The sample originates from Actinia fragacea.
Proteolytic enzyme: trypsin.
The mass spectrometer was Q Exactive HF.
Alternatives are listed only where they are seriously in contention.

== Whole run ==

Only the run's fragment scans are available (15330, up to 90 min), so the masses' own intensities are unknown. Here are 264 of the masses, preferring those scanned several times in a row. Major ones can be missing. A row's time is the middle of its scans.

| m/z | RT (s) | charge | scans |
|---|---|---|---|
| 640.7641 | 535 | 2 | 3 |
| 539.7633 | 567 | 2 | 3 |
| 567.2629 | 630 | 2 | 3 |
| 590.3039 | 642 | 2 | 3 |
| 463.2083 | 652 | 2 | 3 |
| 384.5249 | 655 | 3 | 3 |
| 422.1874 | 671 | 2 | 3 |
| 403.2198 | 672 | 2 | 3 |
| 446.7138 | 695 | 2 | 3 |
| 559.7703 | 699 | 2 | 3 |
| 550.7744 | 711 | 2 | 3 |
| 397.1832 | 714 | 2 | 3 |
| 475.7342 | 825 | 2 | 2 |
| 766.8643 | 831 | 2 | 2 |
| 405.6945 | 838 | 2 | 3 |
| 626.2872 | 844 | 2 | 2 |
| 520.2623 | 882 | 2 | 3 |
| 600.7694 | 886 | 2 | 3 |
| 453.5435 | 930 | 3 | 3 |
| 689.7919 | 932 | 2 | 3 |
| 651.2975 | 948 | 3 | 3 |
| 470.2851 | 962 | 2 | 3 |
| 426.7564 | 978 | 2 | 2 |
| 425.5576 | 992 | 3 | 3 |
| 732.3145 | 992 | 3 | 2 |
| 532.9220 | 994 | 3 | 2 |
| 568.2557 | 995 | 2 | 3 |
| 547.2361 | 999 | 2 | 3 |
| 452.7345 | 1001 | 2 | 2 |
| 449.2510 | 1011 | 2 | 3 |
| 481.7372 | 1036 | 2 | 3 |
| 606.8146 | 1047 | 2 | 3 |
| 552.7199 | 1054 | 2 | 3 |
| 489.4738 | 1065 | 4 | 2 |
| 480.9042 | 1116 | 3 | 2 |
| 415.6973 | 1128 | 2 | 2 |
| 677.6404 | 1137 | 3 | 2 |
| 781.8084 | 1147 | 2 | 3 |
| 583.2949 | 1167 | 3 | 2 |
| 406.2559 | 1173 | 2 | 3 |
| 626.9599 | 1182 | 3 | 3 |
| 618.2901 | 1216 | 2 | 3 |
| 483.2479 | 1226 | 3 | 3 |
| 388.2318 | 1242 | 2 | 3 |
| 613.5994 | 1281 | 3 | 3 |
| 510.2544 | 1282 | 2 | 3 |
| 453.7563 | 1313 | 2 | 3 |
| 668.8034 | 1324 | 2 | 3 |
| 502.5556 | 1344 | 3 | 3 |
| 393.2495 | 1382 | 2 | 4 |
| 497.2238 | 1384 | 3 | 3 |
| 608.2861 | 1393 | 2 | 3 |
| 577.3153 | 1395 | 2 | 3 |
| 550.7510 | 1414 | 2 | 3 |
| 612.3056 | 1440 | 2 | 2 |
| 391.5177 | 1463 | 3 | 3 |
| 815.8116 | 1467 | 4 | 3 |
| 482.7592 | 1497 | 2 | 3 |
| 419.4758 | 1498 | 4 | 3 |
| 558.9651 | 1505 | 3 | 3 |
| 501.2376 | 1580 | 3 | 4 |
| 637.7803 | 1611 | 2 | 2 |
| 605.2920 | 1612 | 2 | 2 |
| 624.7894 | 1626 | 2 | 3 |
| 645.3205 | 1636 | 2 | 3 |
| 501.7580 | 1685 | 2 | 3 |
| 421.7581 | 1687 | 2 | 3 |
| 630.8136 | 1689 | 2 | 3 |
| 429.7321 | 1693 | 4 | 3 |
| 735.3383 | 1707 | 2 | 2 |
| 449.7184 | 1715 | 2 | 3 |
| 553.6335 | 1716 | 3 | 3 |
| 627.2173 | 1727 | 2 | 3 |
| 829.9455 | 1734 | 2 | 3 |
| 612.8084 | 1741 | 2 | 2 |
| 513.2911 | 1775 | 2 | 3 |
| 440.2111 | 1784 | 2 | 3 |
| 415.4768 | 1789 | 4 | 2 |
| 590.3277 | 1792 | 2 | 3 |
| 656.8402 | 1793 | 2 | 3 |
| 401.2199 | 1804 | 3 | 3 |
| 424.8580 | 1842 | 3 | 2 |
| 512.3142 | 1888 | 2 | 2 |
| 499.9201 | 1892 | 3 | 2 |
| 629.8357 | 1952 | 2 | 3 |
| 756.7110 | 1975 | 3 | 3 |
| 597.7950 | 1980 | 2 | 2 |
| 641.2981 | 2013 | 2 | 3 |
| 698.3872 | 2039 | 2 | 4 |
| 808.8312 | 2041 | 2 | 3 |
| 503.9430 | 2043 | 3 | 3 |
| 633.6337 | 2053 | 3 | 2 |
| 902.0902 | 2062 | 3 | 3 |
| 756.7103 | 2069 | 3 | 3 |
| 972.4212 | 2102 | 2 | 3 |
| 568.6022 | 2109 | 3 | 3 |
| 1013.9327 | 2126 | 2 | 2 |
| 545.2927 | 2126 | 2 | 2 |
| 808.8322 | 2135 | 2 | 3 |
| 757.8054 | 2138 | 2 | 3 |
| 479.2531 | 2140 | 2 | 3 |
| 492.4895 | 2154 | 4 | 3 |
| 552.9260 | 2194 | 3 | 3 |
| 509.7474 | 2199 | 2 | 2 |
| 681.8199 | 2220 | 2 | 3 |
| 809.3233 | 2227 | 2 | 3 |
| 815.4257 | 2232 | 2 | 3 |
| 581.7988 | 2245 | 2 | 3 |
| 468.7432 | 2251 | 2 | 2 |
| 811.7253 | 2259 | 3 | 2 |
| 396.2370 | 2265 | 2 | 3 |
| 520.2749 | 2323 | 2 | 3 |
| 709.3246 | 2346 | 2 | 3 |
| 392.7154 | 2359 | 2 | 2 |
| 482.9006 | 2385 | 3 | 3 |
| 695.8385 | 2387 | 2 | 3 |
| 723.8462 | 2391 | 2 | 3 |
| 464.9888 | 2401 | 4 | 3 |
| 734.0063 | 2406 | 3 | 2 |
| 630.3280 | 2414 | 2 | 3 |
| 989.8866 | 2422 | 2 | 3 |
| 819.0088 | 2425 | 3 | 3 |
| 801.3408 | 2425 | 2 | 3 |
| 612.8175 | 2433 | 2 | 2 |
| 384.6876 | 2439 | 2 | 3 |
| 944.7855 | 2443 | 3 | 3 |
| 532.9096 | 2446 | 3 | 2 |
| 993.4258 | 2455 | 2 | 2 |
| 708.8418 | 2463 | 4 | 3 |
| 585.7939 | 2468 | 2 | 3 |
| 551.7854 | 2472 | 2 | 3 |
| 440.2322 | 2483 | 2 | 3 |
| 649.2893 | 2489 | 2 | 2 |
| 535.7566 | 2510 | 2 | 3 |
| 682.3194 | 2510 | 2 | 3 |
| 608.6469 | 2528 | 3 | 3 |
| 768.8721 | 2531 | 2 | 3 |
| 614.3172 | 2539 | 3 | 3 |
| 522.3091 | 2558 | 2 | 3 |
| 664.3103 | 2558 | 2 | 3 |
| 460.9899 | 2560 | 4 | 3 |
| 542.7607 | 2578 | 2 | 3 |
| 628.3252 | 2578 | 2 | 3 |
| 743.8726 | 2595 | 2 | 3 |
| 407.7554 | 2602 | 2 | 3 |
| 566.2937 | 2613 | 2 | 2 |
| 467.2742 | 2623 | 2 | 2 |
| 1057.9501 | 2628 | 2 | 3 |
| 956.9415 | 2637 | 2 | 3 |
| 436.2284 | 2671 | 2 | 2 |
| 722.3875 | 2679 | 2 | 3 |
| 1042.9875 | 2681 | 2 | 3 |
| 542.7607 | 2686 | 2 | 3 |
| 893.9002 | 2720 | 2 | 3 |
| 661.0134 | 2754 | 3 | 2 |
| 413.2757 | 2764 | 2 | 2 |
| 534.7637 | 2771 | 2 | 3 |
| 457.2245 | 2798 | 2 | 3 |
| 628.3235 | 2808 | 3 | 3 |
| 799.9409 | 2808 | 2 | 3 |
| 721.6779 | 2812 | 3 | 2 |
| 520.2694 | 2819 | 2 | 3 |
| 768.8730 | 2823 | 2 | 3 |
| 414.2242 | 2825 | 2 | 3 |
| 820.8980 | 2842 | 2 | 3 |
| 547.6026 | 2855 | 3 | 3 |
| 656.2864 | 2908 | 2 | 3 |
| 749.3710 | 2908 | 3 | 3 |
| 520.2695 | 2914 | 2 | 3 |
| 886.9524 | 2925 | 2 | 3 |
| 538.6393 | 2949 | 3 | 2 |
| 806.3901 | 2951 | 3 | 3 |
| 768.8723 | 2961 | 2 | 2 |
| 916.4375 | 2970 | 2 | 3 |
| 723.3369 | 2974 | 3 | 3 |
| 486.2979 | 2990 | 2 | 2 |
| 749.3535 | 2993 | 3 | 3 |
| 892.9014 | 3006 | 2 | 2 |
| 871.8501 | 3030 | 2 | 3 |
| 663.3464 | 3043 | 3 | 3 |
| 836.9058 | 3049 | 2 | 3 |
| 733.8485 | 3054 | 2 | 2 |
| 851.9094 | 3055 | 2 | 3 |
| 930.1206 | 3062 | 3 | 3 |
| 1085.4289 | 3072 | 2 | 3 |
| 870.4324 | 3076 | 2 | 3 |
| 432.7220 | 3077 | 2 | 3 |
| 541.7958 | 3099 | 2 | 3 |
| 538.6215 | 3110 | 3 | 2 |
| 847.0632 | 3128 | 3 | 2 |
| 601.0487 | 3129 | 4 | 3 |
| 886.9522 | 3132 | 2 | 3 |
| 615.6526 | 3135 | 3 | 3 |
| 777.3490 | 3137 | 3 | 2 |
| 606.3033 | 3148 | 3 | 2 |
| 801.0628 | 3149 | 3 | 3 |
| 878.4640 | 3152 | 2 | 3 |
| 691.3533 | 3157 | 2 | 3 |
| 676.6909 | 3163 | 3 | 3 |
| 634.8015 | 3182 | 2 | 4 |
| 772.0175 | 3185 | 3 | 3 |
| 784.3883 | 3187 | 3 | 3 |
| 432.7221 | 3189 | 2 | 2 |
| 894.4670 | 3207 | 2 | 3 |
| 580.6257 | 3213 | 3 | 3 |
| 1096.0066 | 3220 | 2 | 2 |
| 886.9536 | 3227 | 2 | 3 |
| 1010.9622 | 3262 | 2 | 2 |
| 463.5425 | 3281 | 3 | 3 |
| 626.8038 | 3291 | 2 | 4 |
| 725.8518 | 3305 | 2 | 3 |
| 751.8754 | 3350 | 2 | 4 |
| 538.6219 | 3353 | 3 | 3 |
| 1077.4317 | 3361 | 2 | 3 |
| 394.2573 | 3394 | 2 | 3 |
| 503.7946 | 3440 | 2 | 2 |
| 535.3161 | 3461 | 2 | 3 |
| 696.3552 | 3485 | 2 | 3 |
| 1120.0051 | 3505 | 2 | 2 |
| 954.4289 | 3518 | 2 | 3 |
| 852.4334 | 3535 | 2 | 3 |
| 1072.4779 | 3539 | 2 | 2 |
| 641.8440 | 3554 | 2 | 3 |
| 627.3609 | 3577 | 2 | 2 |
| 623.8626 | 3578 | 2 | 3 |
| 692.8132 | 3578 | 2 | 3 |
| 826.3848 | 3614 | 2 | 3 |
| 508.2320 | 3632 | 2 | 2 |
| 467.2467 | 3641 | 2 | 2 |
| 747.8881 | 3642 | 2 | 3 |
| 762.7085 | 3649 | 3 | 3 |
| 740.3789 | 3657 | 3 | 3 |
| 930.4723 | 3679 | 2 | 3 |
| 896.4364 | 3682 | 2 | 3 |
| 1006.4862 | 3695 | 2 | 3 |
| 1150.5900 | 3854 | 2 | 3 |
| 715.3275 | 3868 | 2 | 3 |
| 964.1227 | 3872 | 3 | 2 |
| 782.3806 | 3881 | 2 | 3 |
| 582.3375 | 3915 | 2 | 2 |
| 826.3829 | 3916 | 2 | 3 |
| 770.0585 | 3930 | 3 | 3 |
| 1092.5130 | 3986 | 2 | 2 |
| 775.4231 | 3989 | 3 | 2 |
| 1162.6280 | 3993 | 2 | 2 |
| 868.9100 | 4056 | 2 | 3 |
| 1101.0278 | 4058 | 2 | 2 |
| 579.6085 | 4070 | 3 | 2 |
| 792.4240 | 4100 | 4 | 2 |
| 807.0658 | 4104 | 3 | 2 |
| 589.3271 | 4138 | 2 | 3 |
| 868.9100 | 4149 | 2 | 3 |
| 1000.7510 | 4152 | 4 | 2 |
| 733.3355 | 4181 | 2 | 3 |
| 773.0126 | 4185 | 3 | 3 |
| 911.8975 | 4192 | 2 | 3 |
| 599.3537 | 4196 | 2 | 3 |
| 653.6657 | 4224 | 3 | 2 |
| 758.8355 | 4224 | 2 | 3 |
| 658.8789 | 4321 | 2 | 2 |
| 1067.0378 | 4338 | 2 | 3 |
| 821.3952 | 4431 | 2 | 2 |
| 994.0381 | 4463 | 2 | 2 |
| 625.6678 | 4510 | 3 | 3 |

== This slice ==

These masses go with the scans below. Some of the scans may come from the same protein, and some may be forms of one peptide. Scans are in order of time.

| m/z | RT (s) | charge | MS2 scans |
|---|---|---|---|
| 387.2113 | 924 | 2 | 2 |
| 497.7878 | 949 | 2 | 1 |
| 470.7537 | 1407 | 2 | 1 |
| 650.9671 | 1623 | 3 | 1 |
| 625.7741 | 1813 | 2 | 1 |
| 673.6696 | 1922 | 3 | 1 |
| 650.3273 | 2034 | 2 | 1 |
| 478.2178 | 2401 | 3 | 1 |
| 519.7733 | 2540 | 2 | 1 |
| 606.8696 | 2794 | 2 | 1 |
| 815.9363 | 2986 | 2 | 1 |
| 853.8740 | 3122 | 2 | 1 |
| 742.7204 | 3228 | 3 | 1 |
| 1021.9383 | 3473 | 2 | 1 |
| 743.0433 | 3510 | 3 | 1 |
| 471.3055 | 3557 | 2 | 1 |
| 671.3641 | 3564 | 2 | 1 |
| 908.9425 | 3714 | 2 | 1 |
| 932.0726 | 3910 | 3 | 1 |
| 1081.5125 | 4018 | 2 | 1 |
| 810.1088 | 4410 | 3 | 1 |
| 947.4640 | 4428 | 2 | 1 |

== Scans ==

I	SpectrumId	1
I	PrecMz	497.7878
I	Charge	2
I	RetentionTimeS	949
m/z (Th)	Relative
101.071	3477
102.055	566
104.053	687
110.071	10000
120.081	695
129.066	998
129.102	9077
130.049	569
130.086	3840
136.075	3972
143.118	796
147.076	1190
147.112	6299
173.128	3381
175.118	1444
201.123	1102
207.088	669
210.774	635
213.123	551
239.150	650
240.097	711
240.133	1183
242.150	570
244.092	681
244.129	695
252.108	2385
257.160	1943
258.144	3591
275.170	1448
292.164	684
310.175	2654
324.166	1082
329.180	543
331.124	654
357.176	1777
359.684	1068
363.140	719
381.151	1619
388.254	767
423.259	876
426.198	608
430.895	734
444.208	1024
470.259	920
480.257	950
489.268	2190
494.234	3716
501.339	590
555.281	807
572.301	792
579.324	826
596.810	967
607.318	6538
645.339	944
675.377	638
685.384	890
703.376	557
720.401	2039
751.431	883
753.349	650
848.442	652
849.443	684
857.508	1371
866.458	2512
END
Fragment assignments: [(147.112, "y1"), (275.170, "y2"), (388.254, "y3"), (501.339, "y4"), (857.508, "y7"), (252.108, "b2"), (381.151, "b3"), (494.234, "b4"), (607.318, "b5"), (720.401, "b6"), (129.102, "y1-H2O"), (130.086, "y1-NH3"), (257.160, "y2-H2O"), (258.144, "y2-NH3"), (363.140, "b3-H2O"), (703.376, "b6-NH3"), (579.324, "a5"), (489.268, "precursor-NH3²⁺"), (242.150, "internal IQ"), (244.092, "internal NE"), (357.176, "internal NEI"), (470.259, "internal NEIL"), (101.071, "immonium Q"), (102.055, "immonium E"), (110.071, "immonium H")]
ID: HNEILIQK
Estimated confidence: confident
Could also be: none close
From: ZP domain-containing protein-like isoform X1 (LOC116301747, A0A6P8IIX6, Actinia tenebrosa)

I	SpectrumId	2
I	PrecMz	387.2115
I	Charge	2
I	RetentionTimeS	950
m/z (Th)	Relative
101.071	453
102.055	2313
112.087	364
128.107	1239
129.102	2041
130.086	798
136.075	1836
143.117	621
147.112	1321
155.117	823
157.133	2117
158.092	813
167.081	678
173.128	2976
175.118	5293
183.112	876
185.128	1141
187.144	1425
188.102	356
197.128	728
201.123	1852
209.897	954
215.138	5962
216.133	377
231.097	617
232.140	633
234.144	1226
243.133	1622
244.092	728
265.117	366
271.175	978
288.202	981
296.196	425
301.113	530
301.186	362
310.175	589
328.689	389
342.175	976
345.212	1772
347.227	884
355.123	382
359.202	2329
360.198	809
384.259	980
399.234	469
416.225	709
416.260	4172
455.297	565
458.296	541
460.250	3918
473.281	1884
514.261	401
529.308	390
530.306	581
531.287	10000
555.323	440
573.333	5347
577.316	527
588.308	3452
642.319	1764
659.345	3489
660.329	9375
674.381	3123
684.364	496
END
Fragment assignments: [(175.118, "y1"), (288.202, "y2"), (416.260, "y4"), (531.287, "y5"), (660.329, "y6"), (243.133, "b2"), (158.092, "y1-NH3"), (271.175, "y2-NH3"), (399.234, "y4-NH3"), (514.261, "y5-NH3"), (642.319, "y6-H2O"), (215.138, "a2"), (244.092, "internal DGA"), (102.055, "immonium E"), (112.087, "immonium R-NH3")]
ID: IEDGALR
Estimated confidence: confident
Could also be: none close
From: Transmembrane protein 214-A-like (LOC116305095, A0A6P8IUR7, Actinia tenebrosa)

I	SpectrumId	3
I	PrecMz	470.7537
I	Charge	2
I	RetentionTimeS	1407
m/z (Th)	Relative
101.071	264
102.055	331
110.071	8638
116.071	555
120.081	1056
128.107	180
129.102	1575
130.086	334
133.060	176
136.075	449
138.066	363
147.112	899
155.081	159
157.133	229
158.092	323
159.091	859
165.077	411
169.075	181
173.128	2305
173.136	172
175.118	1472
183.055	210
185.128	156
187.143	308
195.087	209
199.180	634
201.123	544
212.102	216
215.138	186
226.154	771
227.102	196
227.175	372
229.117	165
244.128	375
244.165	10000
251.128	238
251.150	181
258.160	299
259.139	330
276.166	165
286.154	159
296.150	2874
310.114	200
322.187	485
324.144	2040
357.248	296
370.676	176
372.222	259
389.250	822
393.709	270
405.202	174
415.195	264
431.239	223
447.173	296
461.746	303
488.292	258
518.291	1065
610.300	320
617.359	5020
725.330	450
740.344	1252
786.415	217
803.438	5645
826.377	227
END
Fragment assignments: [(175.118, "y1"), (276.166, "y2"), (389.250, "y3"), (518.291, "y4"), (617.359, "y5"), (803.438, "y6"), (324.144, "b2"), (158.092, "y1-NH3"), (259.139, "y2-NH3"), (372.222, "y3-NH3"), (786.415, "y6-NH3"), (393.709, "y6-NH3²⁺"), (405.202, "b3-H2O"), (296.150, "a2"), (461.746, "precursor-H2O²⁺"), (187.143, "internal LT-CO"), (201.123, "internal VE-CO"), (215.138, "internal LT"), (229.117, "internal VE"), (258.160, "internal WV-CO"), (286.154, "internal WV"), (415.195, "internal WVE"), (102.055, "immonium E"), (110.071, "immonium H"), (159.091, "immonium W")]
ID: HWVELTR
Estimated confidence: confident
Could also be: none close
From: Uncharacterized protein LOC116300735 (LOC116300735, A0A6P8IFK0, Actinia tenebrosa)

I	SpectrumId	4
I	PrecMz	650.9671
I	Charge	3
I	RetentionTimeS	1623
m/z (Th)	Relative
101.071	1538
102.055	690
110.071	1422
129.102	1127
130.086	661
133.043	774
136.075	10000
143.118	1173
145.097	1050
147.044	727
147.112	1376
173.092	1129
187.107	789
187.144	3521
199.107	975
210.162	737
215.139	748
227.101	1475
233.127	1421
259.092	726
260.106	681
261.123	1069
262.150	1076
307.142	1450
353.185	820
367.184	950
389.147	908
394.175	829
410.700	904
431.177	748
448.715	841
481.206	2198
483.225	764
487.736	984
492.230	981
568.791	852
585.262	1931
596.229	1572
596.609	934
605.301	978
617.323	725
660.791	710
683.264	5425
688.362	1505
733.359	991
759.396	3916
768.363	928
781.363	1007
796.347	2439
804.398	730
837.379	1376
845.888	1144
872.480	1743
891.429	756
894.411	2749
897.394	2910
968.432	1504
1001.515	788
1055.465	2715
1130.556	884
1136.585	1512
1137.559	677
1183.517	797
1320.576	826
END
Fragment assignments: [(147.112, "y1"), (307.142, "y2"), (394.175, "y3"), (481.206, "y4"), (596.229, "y5"), (683.264, "y6"), (796.347, "y7"), (897.394, "y8"), (968.432, "y9"), (1055.465, "y10"), (1183.517, "y11"), (1320.576, "y12"), (660.791, "y12²⁺"), (781.363, "y14²⁺"), (845.888, "y15²⁺"), (894.411, "y16²⁺"), (596.609, "y16³⁺"), (261.123, "b2"), (768.363, "b6"), (448.715, "b7²⁺"), (492.230, "b8²⁺"), (129.102, "y1-H2O"), (130.086, "y1-NH3"), (837.379, "y15-NH3²⁺"), (483.225, "b8-H2O²⁺"), (233.127, "a2"), (145.097, "internal AT-CO"), (173.092, "internal AT"), (187.144, "internal TL-CO"), (199.107, "internal PE-CO"), (215.139, "internal TL"), (227.101, "internal PE"), (605.301, "internal PELQH"), (733.359, "internal PELQHQ"), (101.071, "immonium Q"), (102.055, "immonium E"), (110.071, "immonium H"), (133.043, "immonium C(cam)"), (136.075, "immonium Y")]
ID: YPELQHQSATLSDSSC[+57.0215]K
Estimated confidence: confident
Could also be: none close
From: ZP domain-containing protein-like isoform X1 (LOC116301747, A0A6P8IIX6, Actinia tenebrosa)

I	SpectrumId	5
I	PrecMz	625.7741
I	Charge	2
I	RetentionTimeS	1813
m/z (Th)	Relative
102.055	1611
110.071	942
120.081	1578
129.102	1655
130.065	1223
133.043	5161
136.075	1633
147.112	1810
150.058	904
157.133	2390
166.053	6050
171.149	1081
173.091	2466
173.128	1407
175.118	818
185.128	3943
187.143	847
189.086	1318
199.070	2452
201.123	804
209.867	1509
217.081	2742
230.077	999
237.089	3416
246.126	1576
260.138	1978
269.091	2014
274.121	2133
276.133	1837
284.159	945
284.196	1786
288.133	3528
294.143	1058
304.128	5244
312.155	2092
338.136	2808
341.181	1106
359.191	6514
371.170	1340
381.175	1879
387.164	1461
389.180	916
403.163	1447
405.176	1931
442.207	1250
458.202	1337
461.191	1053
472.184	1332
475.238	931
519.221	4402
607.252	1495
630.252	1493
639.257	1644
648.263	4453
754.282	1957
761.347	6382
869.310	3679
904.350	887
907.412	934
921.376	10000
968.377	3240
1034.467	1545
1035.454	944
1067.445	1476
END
Fragment assignments: [(147.112, "y1"), (359.191, "y3"), (519.221, "y4"), (648.263, "y5"), (761.347, "y6"), (381.175, "y6²⁺"), (921.376, "y7"), (461.191, "y7²⁺"), (1034.467, "y8"), (217.081, "b2"), (129.102, "y1-H2O"), (341.181, "y3-H2O"), (630.252, "y5-H2O"), (904.350, "y7-NH3"), (199.070, "b2-H2O"), (312.155, "b3-H2O"), (472.184, "b4-H2O"), (102.055, "a1"), (189.086, "a2"), (403.163, "internal C[+57.0215]LE"), (133.043, "immonium C(cam)")]
ID: ESIC[+57.0215]LEC[+57.0215]PDK
Estimated confidence: confident
Could also be: none close
From: Deleted in malignant brain tumors 1 protein-like (LOC116299620, A0A6P8IDD0, Actinia tenebrosa)

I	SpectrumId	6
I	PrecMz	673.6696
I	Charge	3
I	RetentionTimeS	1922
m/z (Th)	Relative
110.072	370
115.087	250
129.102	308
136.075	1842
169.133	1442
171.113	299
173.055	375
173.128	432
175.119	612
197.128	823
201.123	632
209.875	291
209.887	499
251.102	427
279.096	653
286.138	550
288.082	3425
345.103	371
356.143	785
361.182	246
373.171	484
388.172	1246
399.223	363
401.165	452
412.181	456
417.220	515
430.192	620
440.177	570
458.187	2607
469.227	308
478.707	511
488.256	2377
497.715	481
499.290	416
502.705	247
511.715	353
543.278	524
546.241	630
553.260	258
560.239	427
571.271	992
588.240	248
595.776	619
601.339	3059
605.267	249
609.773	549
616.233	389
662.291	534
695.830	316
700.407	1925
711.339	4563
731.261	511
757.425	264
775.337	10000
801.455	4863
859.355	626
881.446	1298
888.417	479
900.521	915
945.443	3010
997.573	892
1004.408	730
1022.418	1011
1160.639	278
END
Fragment assignments: [(175.119, "y1"), (417.220, "y3"), (488.256, "y4"), (601.339, "y5"), (700.407, "y6"), (801.455, "y7"), (900.521, "y8"), (997.573, "y9"), (499.290, "y9²⁺"), (1160.639, "y10"), (279.096, "b2"), (616.233, "b5"), (731.261, "b6"), (859.355, "b7"), (1022.418, "b8"), (511.715, "b8²⁺"), (560.239, "b9²⁺"), (609.773, "b10²⁺"), (1004.408, "b8-H2O"), (502.705, "b8-H2O²⁺"), (251.102, "a2"), (588.240, "a5"), (110.072, "immonium H"), (136.075, "immonium Y")]
ID: YDEAHDKYPVTVLANQR
Estimated confidence: confident
Could also be: none close
From: ZP domain-containing protein-like isoform X1 (LOC116301747, A0A6P8IIX6, Actinia tenebrosa)

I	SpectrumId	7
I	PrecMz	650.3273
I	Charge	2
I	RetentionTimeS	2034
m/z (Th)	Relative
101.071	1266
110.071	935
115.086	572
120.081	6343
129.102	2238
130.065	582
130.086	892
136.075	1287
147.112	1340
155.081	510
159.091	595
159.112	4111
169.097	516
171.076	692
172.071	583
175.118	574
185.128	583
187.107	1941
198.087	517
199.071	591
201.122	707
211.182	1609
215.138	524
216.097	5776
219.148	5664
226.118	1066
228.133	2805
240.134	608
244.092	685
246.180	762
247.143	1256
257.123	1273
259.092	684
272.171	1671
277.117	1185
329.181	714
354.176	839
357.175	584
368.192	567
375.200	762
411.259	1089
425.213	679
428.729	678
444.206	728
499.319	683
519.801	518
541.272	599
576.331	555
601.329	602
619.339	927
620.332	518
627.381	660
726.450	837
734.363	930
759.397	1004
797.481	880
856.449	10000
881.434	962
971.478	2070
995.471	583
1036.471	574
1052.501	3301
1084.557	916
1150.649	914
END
Fragment assignments: [(175.118, "y1"), (272.171, "y2"), (601.329, "y5"), (759.397, "y7"), (856.449, "y8"), (428.729, "y8²⁺"), (971.478, "y9"), (1084.557, "y10"), (216.097, "b2"), (329.181, "b3"), (444.206, "b4"), (198.087, "b2-H2O"), (199.071, "b2-NH3"), (881.434, "b9-H2O")]
ID: TNLDPSASIEPR
Estimated confidence: fairly confident
Could also be: none close
From: Nuclear pore complex protein Nup214-like isoform X1 (LOC116300325, A0A6P8I8Y9, Actinia tenebrosa)

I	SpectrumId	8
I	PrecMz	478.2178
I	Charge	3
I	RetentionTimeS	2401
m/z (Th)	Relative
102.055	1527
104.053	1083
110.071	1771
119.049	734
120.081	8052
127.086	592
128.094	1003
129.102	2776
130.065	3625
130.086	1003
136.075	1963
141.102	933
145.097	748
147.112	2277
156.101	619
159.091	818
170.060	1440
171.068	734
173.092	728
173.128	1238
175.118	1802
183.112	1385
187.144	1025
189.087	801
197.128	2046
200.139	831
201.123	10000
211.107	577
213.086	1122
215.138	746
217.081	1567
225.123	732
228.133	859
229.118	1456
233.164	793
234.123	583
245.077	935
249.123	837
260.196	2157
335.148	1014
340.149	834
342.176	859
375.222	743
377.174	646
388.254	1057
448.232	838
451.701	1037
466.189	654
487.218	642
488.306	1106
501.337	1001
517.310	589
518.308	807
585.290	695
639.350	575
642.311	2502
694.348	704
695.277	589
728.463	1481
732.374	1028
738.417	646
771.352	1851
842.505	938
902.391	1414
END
Fragment assignments: nothing assigned
ID: no confident match

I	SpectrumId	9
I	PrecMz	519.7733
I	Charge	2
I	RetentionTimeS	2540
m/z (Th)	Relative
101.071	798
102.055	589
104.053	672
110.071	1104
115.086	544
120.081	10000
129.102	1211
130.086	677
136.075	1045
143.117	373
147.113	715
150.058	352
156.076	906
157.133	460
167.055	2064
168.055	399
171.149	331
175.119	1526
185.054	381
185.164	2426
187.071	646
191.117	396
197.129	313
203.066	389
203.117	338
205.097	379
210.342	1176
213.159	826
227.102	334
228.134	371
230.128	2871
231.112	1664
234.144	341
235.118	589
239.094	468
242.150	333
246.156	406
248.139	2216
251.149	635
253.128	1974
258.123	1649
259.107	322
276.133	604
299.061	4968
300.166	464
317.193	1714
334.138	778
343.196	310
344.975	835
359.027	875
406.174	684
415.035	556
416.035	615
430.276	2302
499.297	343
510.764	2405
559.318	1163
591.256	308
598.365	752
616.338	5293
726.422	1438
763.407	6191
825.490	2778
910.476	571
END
Fragment assignments: [(175.119, "y1"), (246.156, "y2"), (317.193, "y3"), (430.276, "y4"), (559.318, "y5"), (616.338, "y6"), (763.407, "y7"), (910.476, "y8"), (276.133, "b2"), (300.166, "y3-NH3"), (258.123, "b2-H2O"), (259.107, "b2-NH3"), (406.174, "b3-NH3"), (591.256, "b5-H2O"), (101.071, "a1"), (248.139, "a2"), (510.764, "precursor-H2O²⁺"), (187.071, "internal GE"), (205.097, "internal FG"), (334.138, "internal FGE"), (102.055, "immonium E"), (120.081, "immonium F")]
ID: QFFGEIAAR
Estimated confidence: confident
Could also be: none close
From: Beta-hexosaminidase (LOC116287940, A0A6P8HD84, Actinia tenebrosa)

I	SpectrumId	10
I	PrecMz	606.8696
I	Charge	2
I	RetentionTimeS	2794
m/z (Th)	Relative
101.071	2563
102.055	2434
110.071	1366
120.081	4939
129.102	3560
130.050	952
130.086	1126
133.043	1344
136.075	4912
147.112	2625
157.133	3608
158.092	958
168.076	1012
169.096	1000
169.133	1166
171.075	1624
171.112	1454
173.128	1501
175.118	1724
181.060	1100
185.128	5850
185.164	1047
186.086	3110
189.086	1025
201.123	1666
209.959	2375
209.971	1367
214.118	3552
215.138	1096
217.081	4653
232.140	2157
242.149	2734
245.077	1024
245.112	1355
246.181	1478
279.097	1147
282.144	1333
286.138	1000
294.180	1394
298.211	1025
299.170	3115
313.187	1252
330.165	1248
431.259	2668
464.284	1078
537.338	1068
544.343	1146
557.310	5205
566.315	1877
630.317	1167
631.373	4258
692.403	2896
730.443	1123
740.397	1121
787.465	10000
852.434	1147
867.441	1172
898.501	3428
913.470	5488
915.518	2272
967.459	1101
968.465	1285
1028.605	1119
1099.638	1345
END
Fragment assignments: [(147.112, "y1"), (246.181, "y2"), (431.259, "y4"), (544.343, "y5"), (631.373, "y6"), (730.443, "y7"), (787.465, "y8"), (915.518, "y9"), (1028.605, "y10"), (1099.638, "y11"), (185.128, "b2"), (298.211, "b3"), (129.102, "y1-H2O"), (130.086, "y1-NH3"), (898.501, "y9-NH3"), (157.133, "a2"), (299.170, "internal LQG"), (313.187, "internal ALQ"), (101.071, "immonium Q")]
ID: IALQGVSLGQVK
Estimated confidence: confident
Could also be: none close
From: Uncharacterized protein LOC116289133 (LOC116289133, A0A6P8H652, Actinia tenebrosa)

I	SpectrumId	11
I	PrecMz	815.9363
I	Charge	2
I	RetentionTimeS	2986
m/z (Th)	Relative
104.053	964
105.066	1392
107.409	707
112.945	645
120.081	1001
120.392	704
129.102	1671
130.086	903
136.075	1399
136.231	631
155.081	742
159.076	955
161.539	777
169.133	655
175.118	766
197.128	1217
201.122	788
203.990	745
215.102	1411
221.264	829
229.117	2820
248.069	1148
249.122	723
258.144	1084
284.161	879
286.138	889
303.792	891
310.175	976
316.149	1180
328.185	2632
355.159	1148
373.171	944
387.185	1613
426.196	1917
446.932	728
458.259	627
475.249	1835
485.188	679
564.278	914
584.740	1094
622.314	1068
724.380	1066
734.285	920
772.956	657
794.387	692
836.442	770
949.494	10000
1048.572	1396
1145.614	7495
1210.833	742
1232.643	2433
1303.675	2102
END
Fragment assignments: [(310.175, "y2"), (724.380, "y6"), (949.494, "y8"), (475.249, "y8²⁺"), (1048.572, "y9"), (1145.614, "y10"), (1232.643, "y11"), (1303.675, "y12"), (229.117, "b2"), (328.185, "b3"), (129.102, "y1-H2O"), (130.086, "y1-NH3"), (201.122, "a2"), (159.076, "internal AS"), (169.133, "internal PV-CO"), (197.128, "internal PV"), (215.102, "internal DV"), (258.144, "internal VAS"), (284.161, "internal SPV"), (286.138, "internal DVA"), (373.171, "internal DVAS"), (426.196, "internal PQAE"), (622.314, "internal PVPQAE"), (136.075, "immonium Y")]
ID: IDVASPVPQAETIYK
Estimated confidence: confident
Could also be: none close
From: Transmembrane protein 214-A-like (LOC116305095, A0A6P8IUR7, Actinia tenebrosa)

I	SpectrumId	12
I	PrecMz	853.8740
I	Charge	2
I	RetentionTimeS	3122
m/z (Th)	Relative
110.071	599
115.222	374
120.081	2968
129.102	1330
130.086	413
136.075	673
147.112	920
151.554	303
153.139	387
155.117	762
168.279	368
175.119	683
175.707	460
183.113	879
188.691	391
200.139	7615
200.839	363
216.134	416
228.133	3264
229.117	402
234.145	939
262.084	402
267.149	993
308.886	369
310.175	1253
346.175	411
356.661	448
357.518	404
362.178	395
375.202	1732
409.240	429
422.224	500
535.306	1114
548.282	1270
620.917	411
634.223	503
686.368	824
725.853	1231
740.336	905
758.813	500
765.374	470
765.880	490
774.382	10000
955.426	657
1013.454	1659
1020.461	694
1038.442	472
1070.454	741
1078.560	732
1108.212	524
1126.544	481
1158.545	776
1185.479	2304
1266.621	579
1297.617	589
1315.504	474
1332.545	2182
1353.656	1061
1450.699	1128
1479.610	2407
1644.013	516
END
Fragment assignments: [(147.112, "y1"), (310.175, "y2"), (409.240, "y3"), (740.336, "y6"), (955.426, "y8"), (1070.454, "y9"), (1185.479, "y10"), (1332.545, "y11"), (1479.610, "y12"), (228.133, "b2"), (375.202, "b3"), (129.102, "y1-H2O"), (130.086, "y1-NH3"), (200.139, "a2"), (262.084, "internal TC[+57.0215]"), (120.081, "immonium F"), (136.075, "immonium Y")]
ID: NIFFDDNTC[+57.0215]GNVYK
Estimated confidence: confident
Could also be: none close
From: Cuticle collagen 1-like (LOC116299669, A0A6P8IDG1, Actinia tenebrosa)

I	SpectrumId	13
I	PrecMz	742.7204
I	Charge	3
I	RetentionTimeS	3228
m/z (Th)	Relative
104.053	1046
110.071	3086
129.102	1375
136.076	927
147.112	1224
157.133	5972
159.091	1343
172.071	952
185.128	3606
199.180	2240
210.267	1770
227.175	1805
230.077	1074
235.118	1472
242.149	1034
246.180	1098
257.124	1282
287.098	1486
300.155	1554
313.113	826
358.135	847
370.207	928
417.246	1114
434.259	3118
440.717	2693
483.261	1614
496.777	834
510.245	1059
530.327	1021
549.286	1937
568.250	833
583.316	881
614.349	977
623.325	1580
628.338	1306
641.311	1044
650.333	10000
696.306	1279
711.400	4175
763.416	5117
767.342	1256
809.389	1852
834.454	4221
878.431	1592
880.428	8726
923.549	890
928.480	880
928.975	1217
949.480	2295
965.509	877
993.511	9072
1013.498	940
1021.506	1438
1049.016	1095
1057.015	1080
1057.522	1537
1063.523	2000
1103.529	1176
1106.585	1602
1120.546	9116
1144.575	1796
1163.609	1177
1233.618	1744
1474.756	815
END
Fragment assignments: [(147.112, "y1"), (246.180, "y2"), (434.259, "y4"), (549.286, "y5"), (650.333, "y6"), (763.416, "y7"), (834.454, "y8"), (949.480, "y9"), (1063.523, "y10"), (1120.546, "y11"), (1233.618, "y12"), (1474.756, "y14"), (928.480, "y17²⁺"), (1021.506, "y19²⁺"), (185.128, "b2"), (300.155, "b3"), (880.428, "b8"), (440.717, "b8²⁺"), (993.511, "b9"), (1106.585, "b10"), (1163.609, "b11"), (129.102, "y1-H2O"), (157.133, "a2"), (172.071, "internal GN"), (199.180, "internal IL-CO"), (227.175, "internal IL"), (230.077, "internal ND"), (235.118, "internal PH"), (242.149, "internal QI"), (287.098, "internal GND"), (358.135, "internal GNDA"), (510.245, "internal PHFQ"), (623.325, "internal PHFQI"), (110.071, "immonium H"), (928.975, "y17²⁺ 13C")]
ID: IADAPHFQILGNDAITDSTVK
Estimated confidence: confident
Could also be: none close
From: Deleted in malignant brain tumors 1 protein-like (LOC116301324, A0A6P8IHA4, Actinia tenebrosa)

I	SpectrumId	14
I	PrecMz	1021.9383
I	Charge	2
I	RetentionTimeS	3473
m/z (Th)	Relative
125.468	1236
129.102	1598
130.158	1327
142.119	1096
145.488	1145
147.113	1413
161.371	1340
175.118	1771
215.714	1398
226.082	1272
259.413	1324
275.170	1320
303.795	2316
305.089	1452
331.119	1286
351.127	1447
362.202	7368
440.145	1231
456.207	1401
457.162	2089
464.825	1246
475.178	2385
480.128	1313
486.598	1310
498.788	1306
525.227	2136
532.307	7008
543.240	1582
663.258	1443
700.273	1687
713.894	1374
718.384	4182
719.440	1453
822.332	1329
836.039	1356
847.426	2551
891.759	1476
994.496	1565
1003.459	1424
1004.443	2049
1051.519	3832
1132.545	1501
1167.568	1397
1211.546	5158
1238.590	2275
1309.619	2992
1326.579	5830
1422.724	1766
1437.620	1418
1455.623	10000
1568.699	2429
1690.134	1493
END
Fragment assignments: [(147.113, "y1"), (275.170, "y3"), (362.202, "y4"), (532.307, "y6"), (718.384, "y7"), (847.426, "y8"), (994.496, "y9"), (1051.519, "y10"), (1211.546, "y11"), (1326.579, "y12"), (1455.623, "y13"), (1568.699, "y14"), (475.178, "b5"), (129.102, "y1-H2O"), (1437.620, "y13-H2O"), (457.162, "b5-H2O"), (700.273, "b7-NH3")]
ID: GSENSIEDC[+57.0215]GFEWGISGAK
Estimated confidence: confident
Could also be: none close
From: Deleted in malignant brain tumors 1 protein-like (LOC116301324, A0A6P8IHA4, Actinia tenebrosa)

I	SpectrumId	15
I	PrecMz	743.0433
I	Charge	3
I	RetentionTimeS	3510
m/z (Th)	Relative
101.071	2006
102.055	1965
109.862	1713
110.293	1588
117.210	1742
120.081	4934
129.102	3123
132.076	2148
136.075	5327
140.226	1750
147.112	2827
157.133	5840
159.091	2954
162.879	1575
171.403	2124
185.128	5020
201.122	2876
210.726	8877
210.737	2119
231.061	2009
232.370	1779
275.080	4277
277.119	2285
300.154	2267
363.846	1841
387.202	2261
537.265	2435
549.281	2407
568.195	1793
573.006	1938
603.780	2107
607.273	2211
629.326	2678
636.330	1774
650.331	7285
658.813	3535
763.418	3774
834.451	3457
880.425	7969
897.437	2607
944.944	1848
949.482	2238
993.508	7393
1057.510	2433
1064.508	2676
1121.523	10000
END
Relative to scan 13, this peptide measures about 0.97 Da heavier. Recurring here: that scan's b8, b9, y1, y5, y6, y7, y8 and y9. Moved by the same mass: that scan's y10 to 1064.508, y11 to 1121.523.
Fragment assignments: [(147.112, "y1"), (549.281, "y5"), (650.331, "y6"), (763.418, "y7"), (834.451, "y8"), (949.482, "y9"), (1064.508, "y10"), (1121.523, "y11"), (1057.510, "y20²⁺"), (185.128, "b2"), (300.154, "b3"), (880.425, "b8"), (993.508, "b9"), (897.437, "b17²⁺"), (129.102, "y1-H2O"), (157.133, "a2"), (201.122, "internal TV"), (231.061, "internal N[+0.9840]D"), (101.071, "immonium Q"), (120.081, "immonium F")]
ID: IADAPHFQILGN[+0.9840]DAITDSTVK
Estimated confidence: confident
Could also be: none close
From: Deleted in malignant brain tumors 1 protein-like (LOC116301324, A0A6P8IHA4, Actinia tenebrosa)

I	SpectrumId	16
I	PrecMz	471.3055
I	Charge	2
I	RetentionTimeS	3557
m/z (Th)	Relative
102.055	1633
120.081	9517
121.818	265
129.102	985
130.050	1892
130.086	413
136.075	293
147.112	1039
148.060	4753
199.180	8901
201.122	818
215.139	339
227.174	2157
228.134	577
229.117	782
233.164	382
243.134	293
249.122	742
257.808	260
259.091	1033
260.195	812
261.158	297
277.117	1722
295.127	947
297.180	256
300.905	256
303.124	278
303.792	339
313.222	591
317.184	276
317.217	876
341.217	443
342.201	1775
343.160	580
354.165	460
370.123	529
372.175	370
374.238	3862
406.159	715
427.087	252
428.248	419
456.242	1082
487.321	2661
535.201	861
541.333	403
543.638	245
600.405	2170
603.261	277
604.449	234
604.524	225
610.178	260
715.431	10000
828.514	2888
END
Fragment assignments: [(147.112, "y1"), (260.195, "y2"), (317.217, "y3"), (374.238, "y4"), (487.321, "y5"), (600.405, "y6"), (715.431, "y7"), (828.514, "y8"), (227.174, "b2"), (342.201, "b3"), (129.102, "y1-H2O"), (130.086, "y1-NH3"), (199.180, "a2"), (201.122, "internal LN[+0.9840]-CO"), (228.134, "internal IGG"), (229.117, "internal LN[+0.9840]"), (341.217, "internal IIGG")]
ID: LLN[+0.9840]IIGGLK
Estimated confidence: confident
Could also be: none close
From: Beta-hexosaminidase (LOC116287940, A0A6P8HD84, Actinia tenebrosa)

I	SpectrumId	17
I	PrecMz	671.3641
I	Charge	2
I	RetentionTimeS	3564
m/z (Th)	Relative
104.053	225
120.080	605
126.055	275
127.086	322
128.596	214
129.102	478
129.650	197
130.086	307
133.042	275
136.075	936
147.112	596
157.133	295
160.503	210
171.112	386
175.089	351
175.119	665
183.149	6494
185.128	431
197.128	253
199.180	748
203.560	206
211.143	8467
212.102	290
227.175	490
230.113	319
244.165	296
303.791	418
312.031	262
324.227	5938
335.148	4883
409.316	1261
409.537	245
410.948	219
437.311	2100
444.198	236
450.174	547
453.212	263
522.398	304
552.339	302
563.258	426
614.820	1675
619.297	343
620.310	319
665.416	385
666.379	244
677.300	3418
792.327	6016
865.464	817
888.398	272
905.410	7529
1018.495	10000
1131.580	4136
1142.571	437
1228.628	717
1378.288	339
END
Fragment assignments: [(175.119, "y1"), (335.148, "y2"), (450.174, "y3"), (563.258, "y4"), (677.300, "y5"), (792.327, "y6"), (905.410, "y7"), (453.212, "y7²⁺"), (1018.495, "y8"), (1131.580, "y9"), (1228.628, "y10"), (614.820, "y10²⁺"), (211.143, "b2"), (324.227, "b3"), (437.311, "b4"), (665.416, "b6"), (183.149, "a2"), (409.316, "a4"), (199.180, "internal IL-CO"), (227.175, "internal IL"), (552.339, "internal PILID"), (666.379, "internal PILIDN"), (133.042, "immonium C(cam)")]
ID: LPILIDNLDC[+57.0215]R
Estimated confidence: confident
Could also be: none close
From: Deleted in malignant brain tumors 1 protein-like (LOC116301324, A0A6P8IHA4, Actinia tenebrosa)

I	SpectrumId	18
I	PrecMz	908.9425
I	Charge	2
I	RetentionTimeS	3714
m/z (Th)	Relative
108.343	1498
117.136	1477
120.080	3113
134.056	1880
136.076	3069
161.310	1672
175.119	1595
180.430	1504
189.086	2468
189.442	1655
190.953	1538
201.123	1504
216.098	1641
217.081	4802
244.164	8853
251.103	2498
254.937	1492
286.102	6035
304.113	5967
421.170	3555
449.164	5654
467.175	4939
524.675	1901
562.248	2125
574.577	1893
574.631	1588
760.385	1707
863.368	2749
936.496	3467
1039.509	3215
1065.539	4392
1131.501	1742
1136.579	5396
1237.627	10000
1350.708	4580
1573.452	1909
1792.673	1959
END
Fragment assignments: [(244.164, "y2"), (936.496, "y8"), (1065.539, "y9"), (1136.579, "y10"), (1237.627, "y11"), (1350.708, "y12"), (217.081, "b2"), (304.113, "b3"), (467.175, "b4"), (286.102, "b3-H2O"), (449.164, "b4-H2O"), (562.248, "b5-H2O"), (863.368, "b8-H2O"), (189.086, "a2"), (251.103, "internal SY"), (136.076, "immonium Y")]
ID: SESYITAEIESSYLPK
Estimated confidence: confident
Could also be: none close
From: Deleted in malignant brain tumors 1 protein-like (LOC116301324, A0A6P8IHA4, Actinia tenebrosa)

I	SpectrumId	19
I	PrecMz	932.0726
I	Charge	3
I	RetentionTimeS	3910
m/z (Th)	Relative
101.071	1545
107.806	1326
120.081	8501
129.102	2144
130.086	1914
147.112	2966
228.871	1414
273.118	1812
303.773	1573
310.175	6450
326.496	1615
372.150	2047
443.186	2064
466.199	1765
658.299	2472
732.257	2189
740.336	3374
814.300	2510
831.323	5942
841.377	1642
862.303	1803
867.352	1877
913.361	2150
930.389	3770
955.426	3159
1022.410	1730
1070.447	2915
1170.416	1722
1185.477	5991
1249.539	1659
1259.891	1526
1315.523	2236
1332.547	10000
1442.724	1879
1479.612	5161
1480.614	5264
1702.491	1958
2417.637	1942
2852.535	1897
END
Relative to scan 12, this peptide measures about 1087.46 Da heavier. The peaks in common include that scan's y1, y2, y6, y8, y9, y10, y11 and y12.
Fragment assignments: [(147.112, "y1"), (310.175, "y2"), (740.336, "y6"), (841.377, "y7"), (955.426, "y8"), (1070.447, "y9"), (1185.477, "y10"), (1332.547, "y11"), (1479.612, "y12"), (372.150, "b3"), (443.186, "b4"), (732.257, "b6"), (831.323, "b7"), (930.389, "b8"), (129.102, "y1-H2O"), (130.086, "y1-NH3"), (1315.523, "y11-NH3"), (814.300, "b7-NH3"), (913.361, "b8-NH3"), (273.118, "internal ASN"), (101.071, "immonium Q"), (120.081, "immonium F"), (1480.614, "y12 13C")]
ID: NEQAC[+57.0215]EVVASNIFFDDNTC[+57.0215]GNVYK
Estimated confidence: confident
Could also be: none close
From: Cuticle collagen 1-like (LOC116299669, A0A6P8IDG1, Actinia tenebrosa)

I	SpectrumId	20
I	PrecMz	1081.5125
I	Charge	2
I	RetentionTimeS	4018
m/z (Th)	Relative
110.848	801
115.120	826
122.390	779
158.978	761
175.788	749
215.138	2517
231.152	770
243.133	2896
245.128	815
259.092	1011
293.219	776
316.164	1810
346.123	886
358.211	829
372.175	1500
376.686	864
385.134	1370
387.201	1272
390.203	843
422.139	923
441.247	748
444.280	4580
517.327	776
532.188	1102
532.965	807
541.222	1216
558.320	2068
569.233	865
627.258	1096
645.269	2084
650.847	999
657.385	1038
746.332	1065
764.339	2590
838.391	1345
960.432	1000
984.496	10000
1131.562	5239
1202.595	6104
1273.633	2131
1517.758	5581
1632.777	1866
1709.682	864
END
Fragment assignments: [(444.280, "y4"), (558.320, "y5"), (657.385, "y6"), (984.496, "y9"), (1131.562, "y10"), (1202.595, "y11"), (1273.633, "y12"), (1517.758, "y14"), (1632.777, "y15"), (243.133, "b2"), (372.175, "b3"), (645.269, "b6"), (960.432, "b9"), (627.258, "b6-H2O"), (215.138, "a2"), (245.128, "internal PF"), (259.092, "internal EE"), (316.164, "internal PFA"), (346.123, "internal EES"), (387.201, "internal PFAA"), (541.222, "internal PDDVN")]
ID: IEESADPFAAFPDDVNPVTK
Estimated confidence: fairly confident
Could also be: none close
From: Succinate dehydrogenase assembly factor 4, mitochondrial (LOC116306119, A0A6P8J1M6, Actinia tenebrosa)

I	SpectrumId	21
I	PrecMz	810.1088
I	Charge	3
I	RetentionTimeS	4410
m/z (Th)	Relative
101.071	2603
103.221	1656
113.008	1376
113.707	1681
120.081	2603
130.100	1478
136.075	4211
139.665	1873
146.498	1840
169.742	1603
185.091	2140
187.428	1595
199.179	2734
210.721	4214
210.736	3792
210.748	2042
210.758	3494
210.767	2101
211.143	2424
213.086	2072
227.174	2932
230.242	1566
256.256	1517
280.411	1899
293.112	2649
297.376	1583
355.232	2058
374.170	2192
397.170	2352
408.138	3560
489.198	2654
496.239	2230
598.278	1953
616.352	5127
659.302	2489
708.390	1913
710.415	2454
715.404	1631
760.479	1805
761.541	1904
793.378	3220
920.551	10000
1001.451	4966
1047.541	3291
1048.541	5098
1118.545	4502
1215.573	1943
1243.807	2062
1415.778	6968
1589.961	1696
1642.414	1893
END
Fragment assignments: [(710.415, "y6"), (920.551, "y8"), (616.352, "y11²⁺"), (1415.778, "y13"), (708.390, "y13²⁺"), (227.174, "b2"), (355.232, "b3"), (199.179, "a2"), (374.170, "internal PEF"), (397.170, "internal PSPD"), (489.198, "internal PEFD"), (496.239, "internal PSPDV"), (659.302, "internal PEFDAV"), (101.071, "immonium Q"), (120.081, "immonium F")]
ID: IIQPEFDAVPSPDVPIAILEHK
Estimated confidence: fairly confident
Could also be: none close
From: legumain (LOC116300537, A0A6P8ICH8, Actinia tenebrosa)

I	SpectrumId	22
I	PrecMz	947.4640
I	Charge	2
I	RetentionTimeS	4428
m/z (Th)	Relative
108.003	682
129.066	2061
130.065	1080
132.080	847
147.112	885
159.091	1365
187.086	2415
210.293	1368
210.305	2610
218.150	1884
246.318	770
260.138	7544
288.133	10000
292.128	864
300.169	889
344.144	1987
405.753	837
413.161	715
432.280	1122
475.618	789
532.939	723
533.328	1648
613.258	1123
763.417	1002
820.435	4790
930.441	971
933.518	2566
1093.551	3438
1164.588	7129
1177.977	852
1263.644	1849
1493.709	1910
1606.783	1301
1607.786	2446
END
Fragment assignments: [(147.112, "y1"), (218.150, "y2"), (432.280, "y4"), (533.328, "y5"), (763.417, "y7"), (820.435, "y8"), (933.518, "y9"), (1093.551, "y10"), (1164.588, "y11"), (1263.644, "y12"), (1493.709, "y14"), (1606.783, "y15"), (288.133, "b2"), (613.258, "b5-H2O"), (260.138, "a2"), (300.169, "internal WL"), (344.144, "internal LDD"), (159.091, "immonium W"), (1607.786, "y15 13C")]
ID: TWLDDVAC[+57.0215]LGTETTLAK
Estimated confidence: confident
Could also be: none close
From: Deleted in malignant brain tumors 1 protein-like (LOC116299620, A0A6P8IDD0, Actinia tenebrosa)

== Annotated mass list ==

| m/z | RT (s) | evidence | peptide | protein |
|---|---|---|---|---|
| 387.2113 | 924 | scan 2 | IEDGALR | Transmembrane protein 214-A-like (A0A6P8IUR7) |
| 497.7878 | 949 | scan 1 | HNEILIQK | ZP domain-containing protein-like isoform X1 (A0A6P8IIX6) |
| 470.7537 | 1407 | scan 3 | HWVELTR | Uncharacterized protein LOC116300735 (A0A6P8IFK0) |
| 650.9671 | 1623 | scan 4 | YPELQHQSATLSDSSC[+57.0215]K | ZP domain-containing protein-like isoform X1 (A0A6P8IIX6) |
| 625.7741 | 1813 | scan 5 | ESIC[+57.0215]LEC[+57.0215]PDK | Deleted in malignant brain tumors 1 protein-like (A0A6P8IDD0) |
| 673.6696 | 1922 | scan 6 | YDEAHDKYPVTVLANQR | ZP domain-containing protein-like isoform X1 (A0A6P8IIX6) |
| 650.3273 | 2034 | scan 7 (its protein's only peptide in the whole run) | TNLDPSASIEPR | Nuclear pore complex protein Nup214-like isoform X1 (A0A6P8I8Y9) (rests on one peptide) |
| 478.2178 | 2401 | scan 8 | unlabelled | - |
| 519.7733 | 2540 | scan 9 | QFFGEIAAR | Beta-hexosaminidase (A0A6P8HD84) |
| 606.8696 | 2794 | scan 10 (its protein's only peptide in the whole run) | IALQGVSLGQVK | Uncharacterized protein LOC116289133 (A0A6P8H652) (rests on one peptide) |
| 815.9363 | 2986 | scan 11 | IDVASPVPQAETIYK | Transmembrane protein 214-A-like (A0A6P8IUR7) |
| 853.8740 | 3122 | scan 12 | NIFFDDNTC[+57.0215]GNVYK | Cuticle collagen 1-like (A0A6P8IDG1) |
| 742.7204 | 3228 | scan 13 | IADAPHFQILGNDAITDSTVK | Deleted in malignant brain tumors 1 protein-like (A0A6P8IHA4) |
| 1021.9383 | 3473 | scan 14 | GSENSIEDC[+57.0215]GFEWGISGAK | Deleted in malignant brain tumors 1 protein-like (A0A6P8IHA4) |
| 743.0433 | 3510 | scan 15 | IADAPHFQILGN[+0.9840]DAITDSTVK | Deleted in malignant brain tumors 1 protein-like (A0A6P8IHA4) |
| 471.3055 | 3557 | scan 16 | LLN[+0.9840]IIGGLK | Beta-hexosaminidase (A0A6P8HD84) |
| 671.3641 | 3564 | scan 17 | LPILIDNLDC[+57.0215]R | Deleted in malignant brain tumors 1 protein-like (A0A6P8IHA4) |
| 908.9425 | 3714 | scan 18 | SESYITAEIESSYLPK | Deleted in malignant brain tumors 1 protein-like (A0A6P8IHA4) |
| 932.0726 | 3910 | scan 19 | NEQAC[+57.0215]EVVASNIFFDDNTC[+57.0215]GNVYK | Cuticle collagen 1-like (A0A6P8IDG1) |
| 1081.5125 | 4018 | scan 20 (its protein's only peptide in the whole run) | IEESADPFAAFPDDVNPVTK | Succinate dehydrogenase assembly factor 4, mitochondrial (A0A6P8J1M6) (rests on one peptide) |
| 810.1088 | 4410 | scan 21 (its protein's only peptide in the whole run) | IIQPEFDAVPSPDVPIAILEHK | legumain (A0A6P8ICH8) (rests on one peptide) |
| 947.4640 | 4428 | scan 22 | TWLDDVAC[+57.0215]LGTETTLAK | Deleted in malignant brain tumors 1 protein-like (A0A6P8IDD0) |

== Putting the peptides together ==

- Scans 1, 4 and 6: 3 peptides of ZP domain-containing protein-like isoform X1 (LOC116301747, A0A6P8IIX6, Actinia tenebrosa). These scans cover residues 344-360, 394-401 and 466-482 of its 666 residues.
- Scans 2 and 11: 2 peptides of Transmembrane protein 214-A-like (LOC116305095, A0A6P8IUR7, Actinia tenebrosa). These scans cover residues 36-50 and 520-526 of its 735 residues.
- Scans 5 and 22: 2 peptides of Deleted in malignant brain tumors 1 protein-like (LOC116299620, A0A6P8IDD0, Actinia tenebrosa). These scans cover residues 932-948 and 1471-1480 of its 1963 residues.
- Scans 9 and 16: 2 peptides of Beta-hexosaminidase (LOC116287940, A0A6P8HD84, Actinia tenebrosa). These scans cover residues 322-330 and 378-386 of its 547 residues.
- Scans 12 and 19: 2 peptides of Cuticle collagen 1-like (LOC116299669, A0A6P8IDG1, Actinia tenebrosa). These scans cover residues 227-250 of its 292 residues.
- Scans 13, 14, 15, 17 and 18: 4 peptides of Deleted in malignant brain tumors 1 protein-like (LOC116301324, A0A6P8IHA4, Actinia tenebrosa). These scans cover residues 860-889, 1113-1133 and 1187-1202 of its 1386 residues.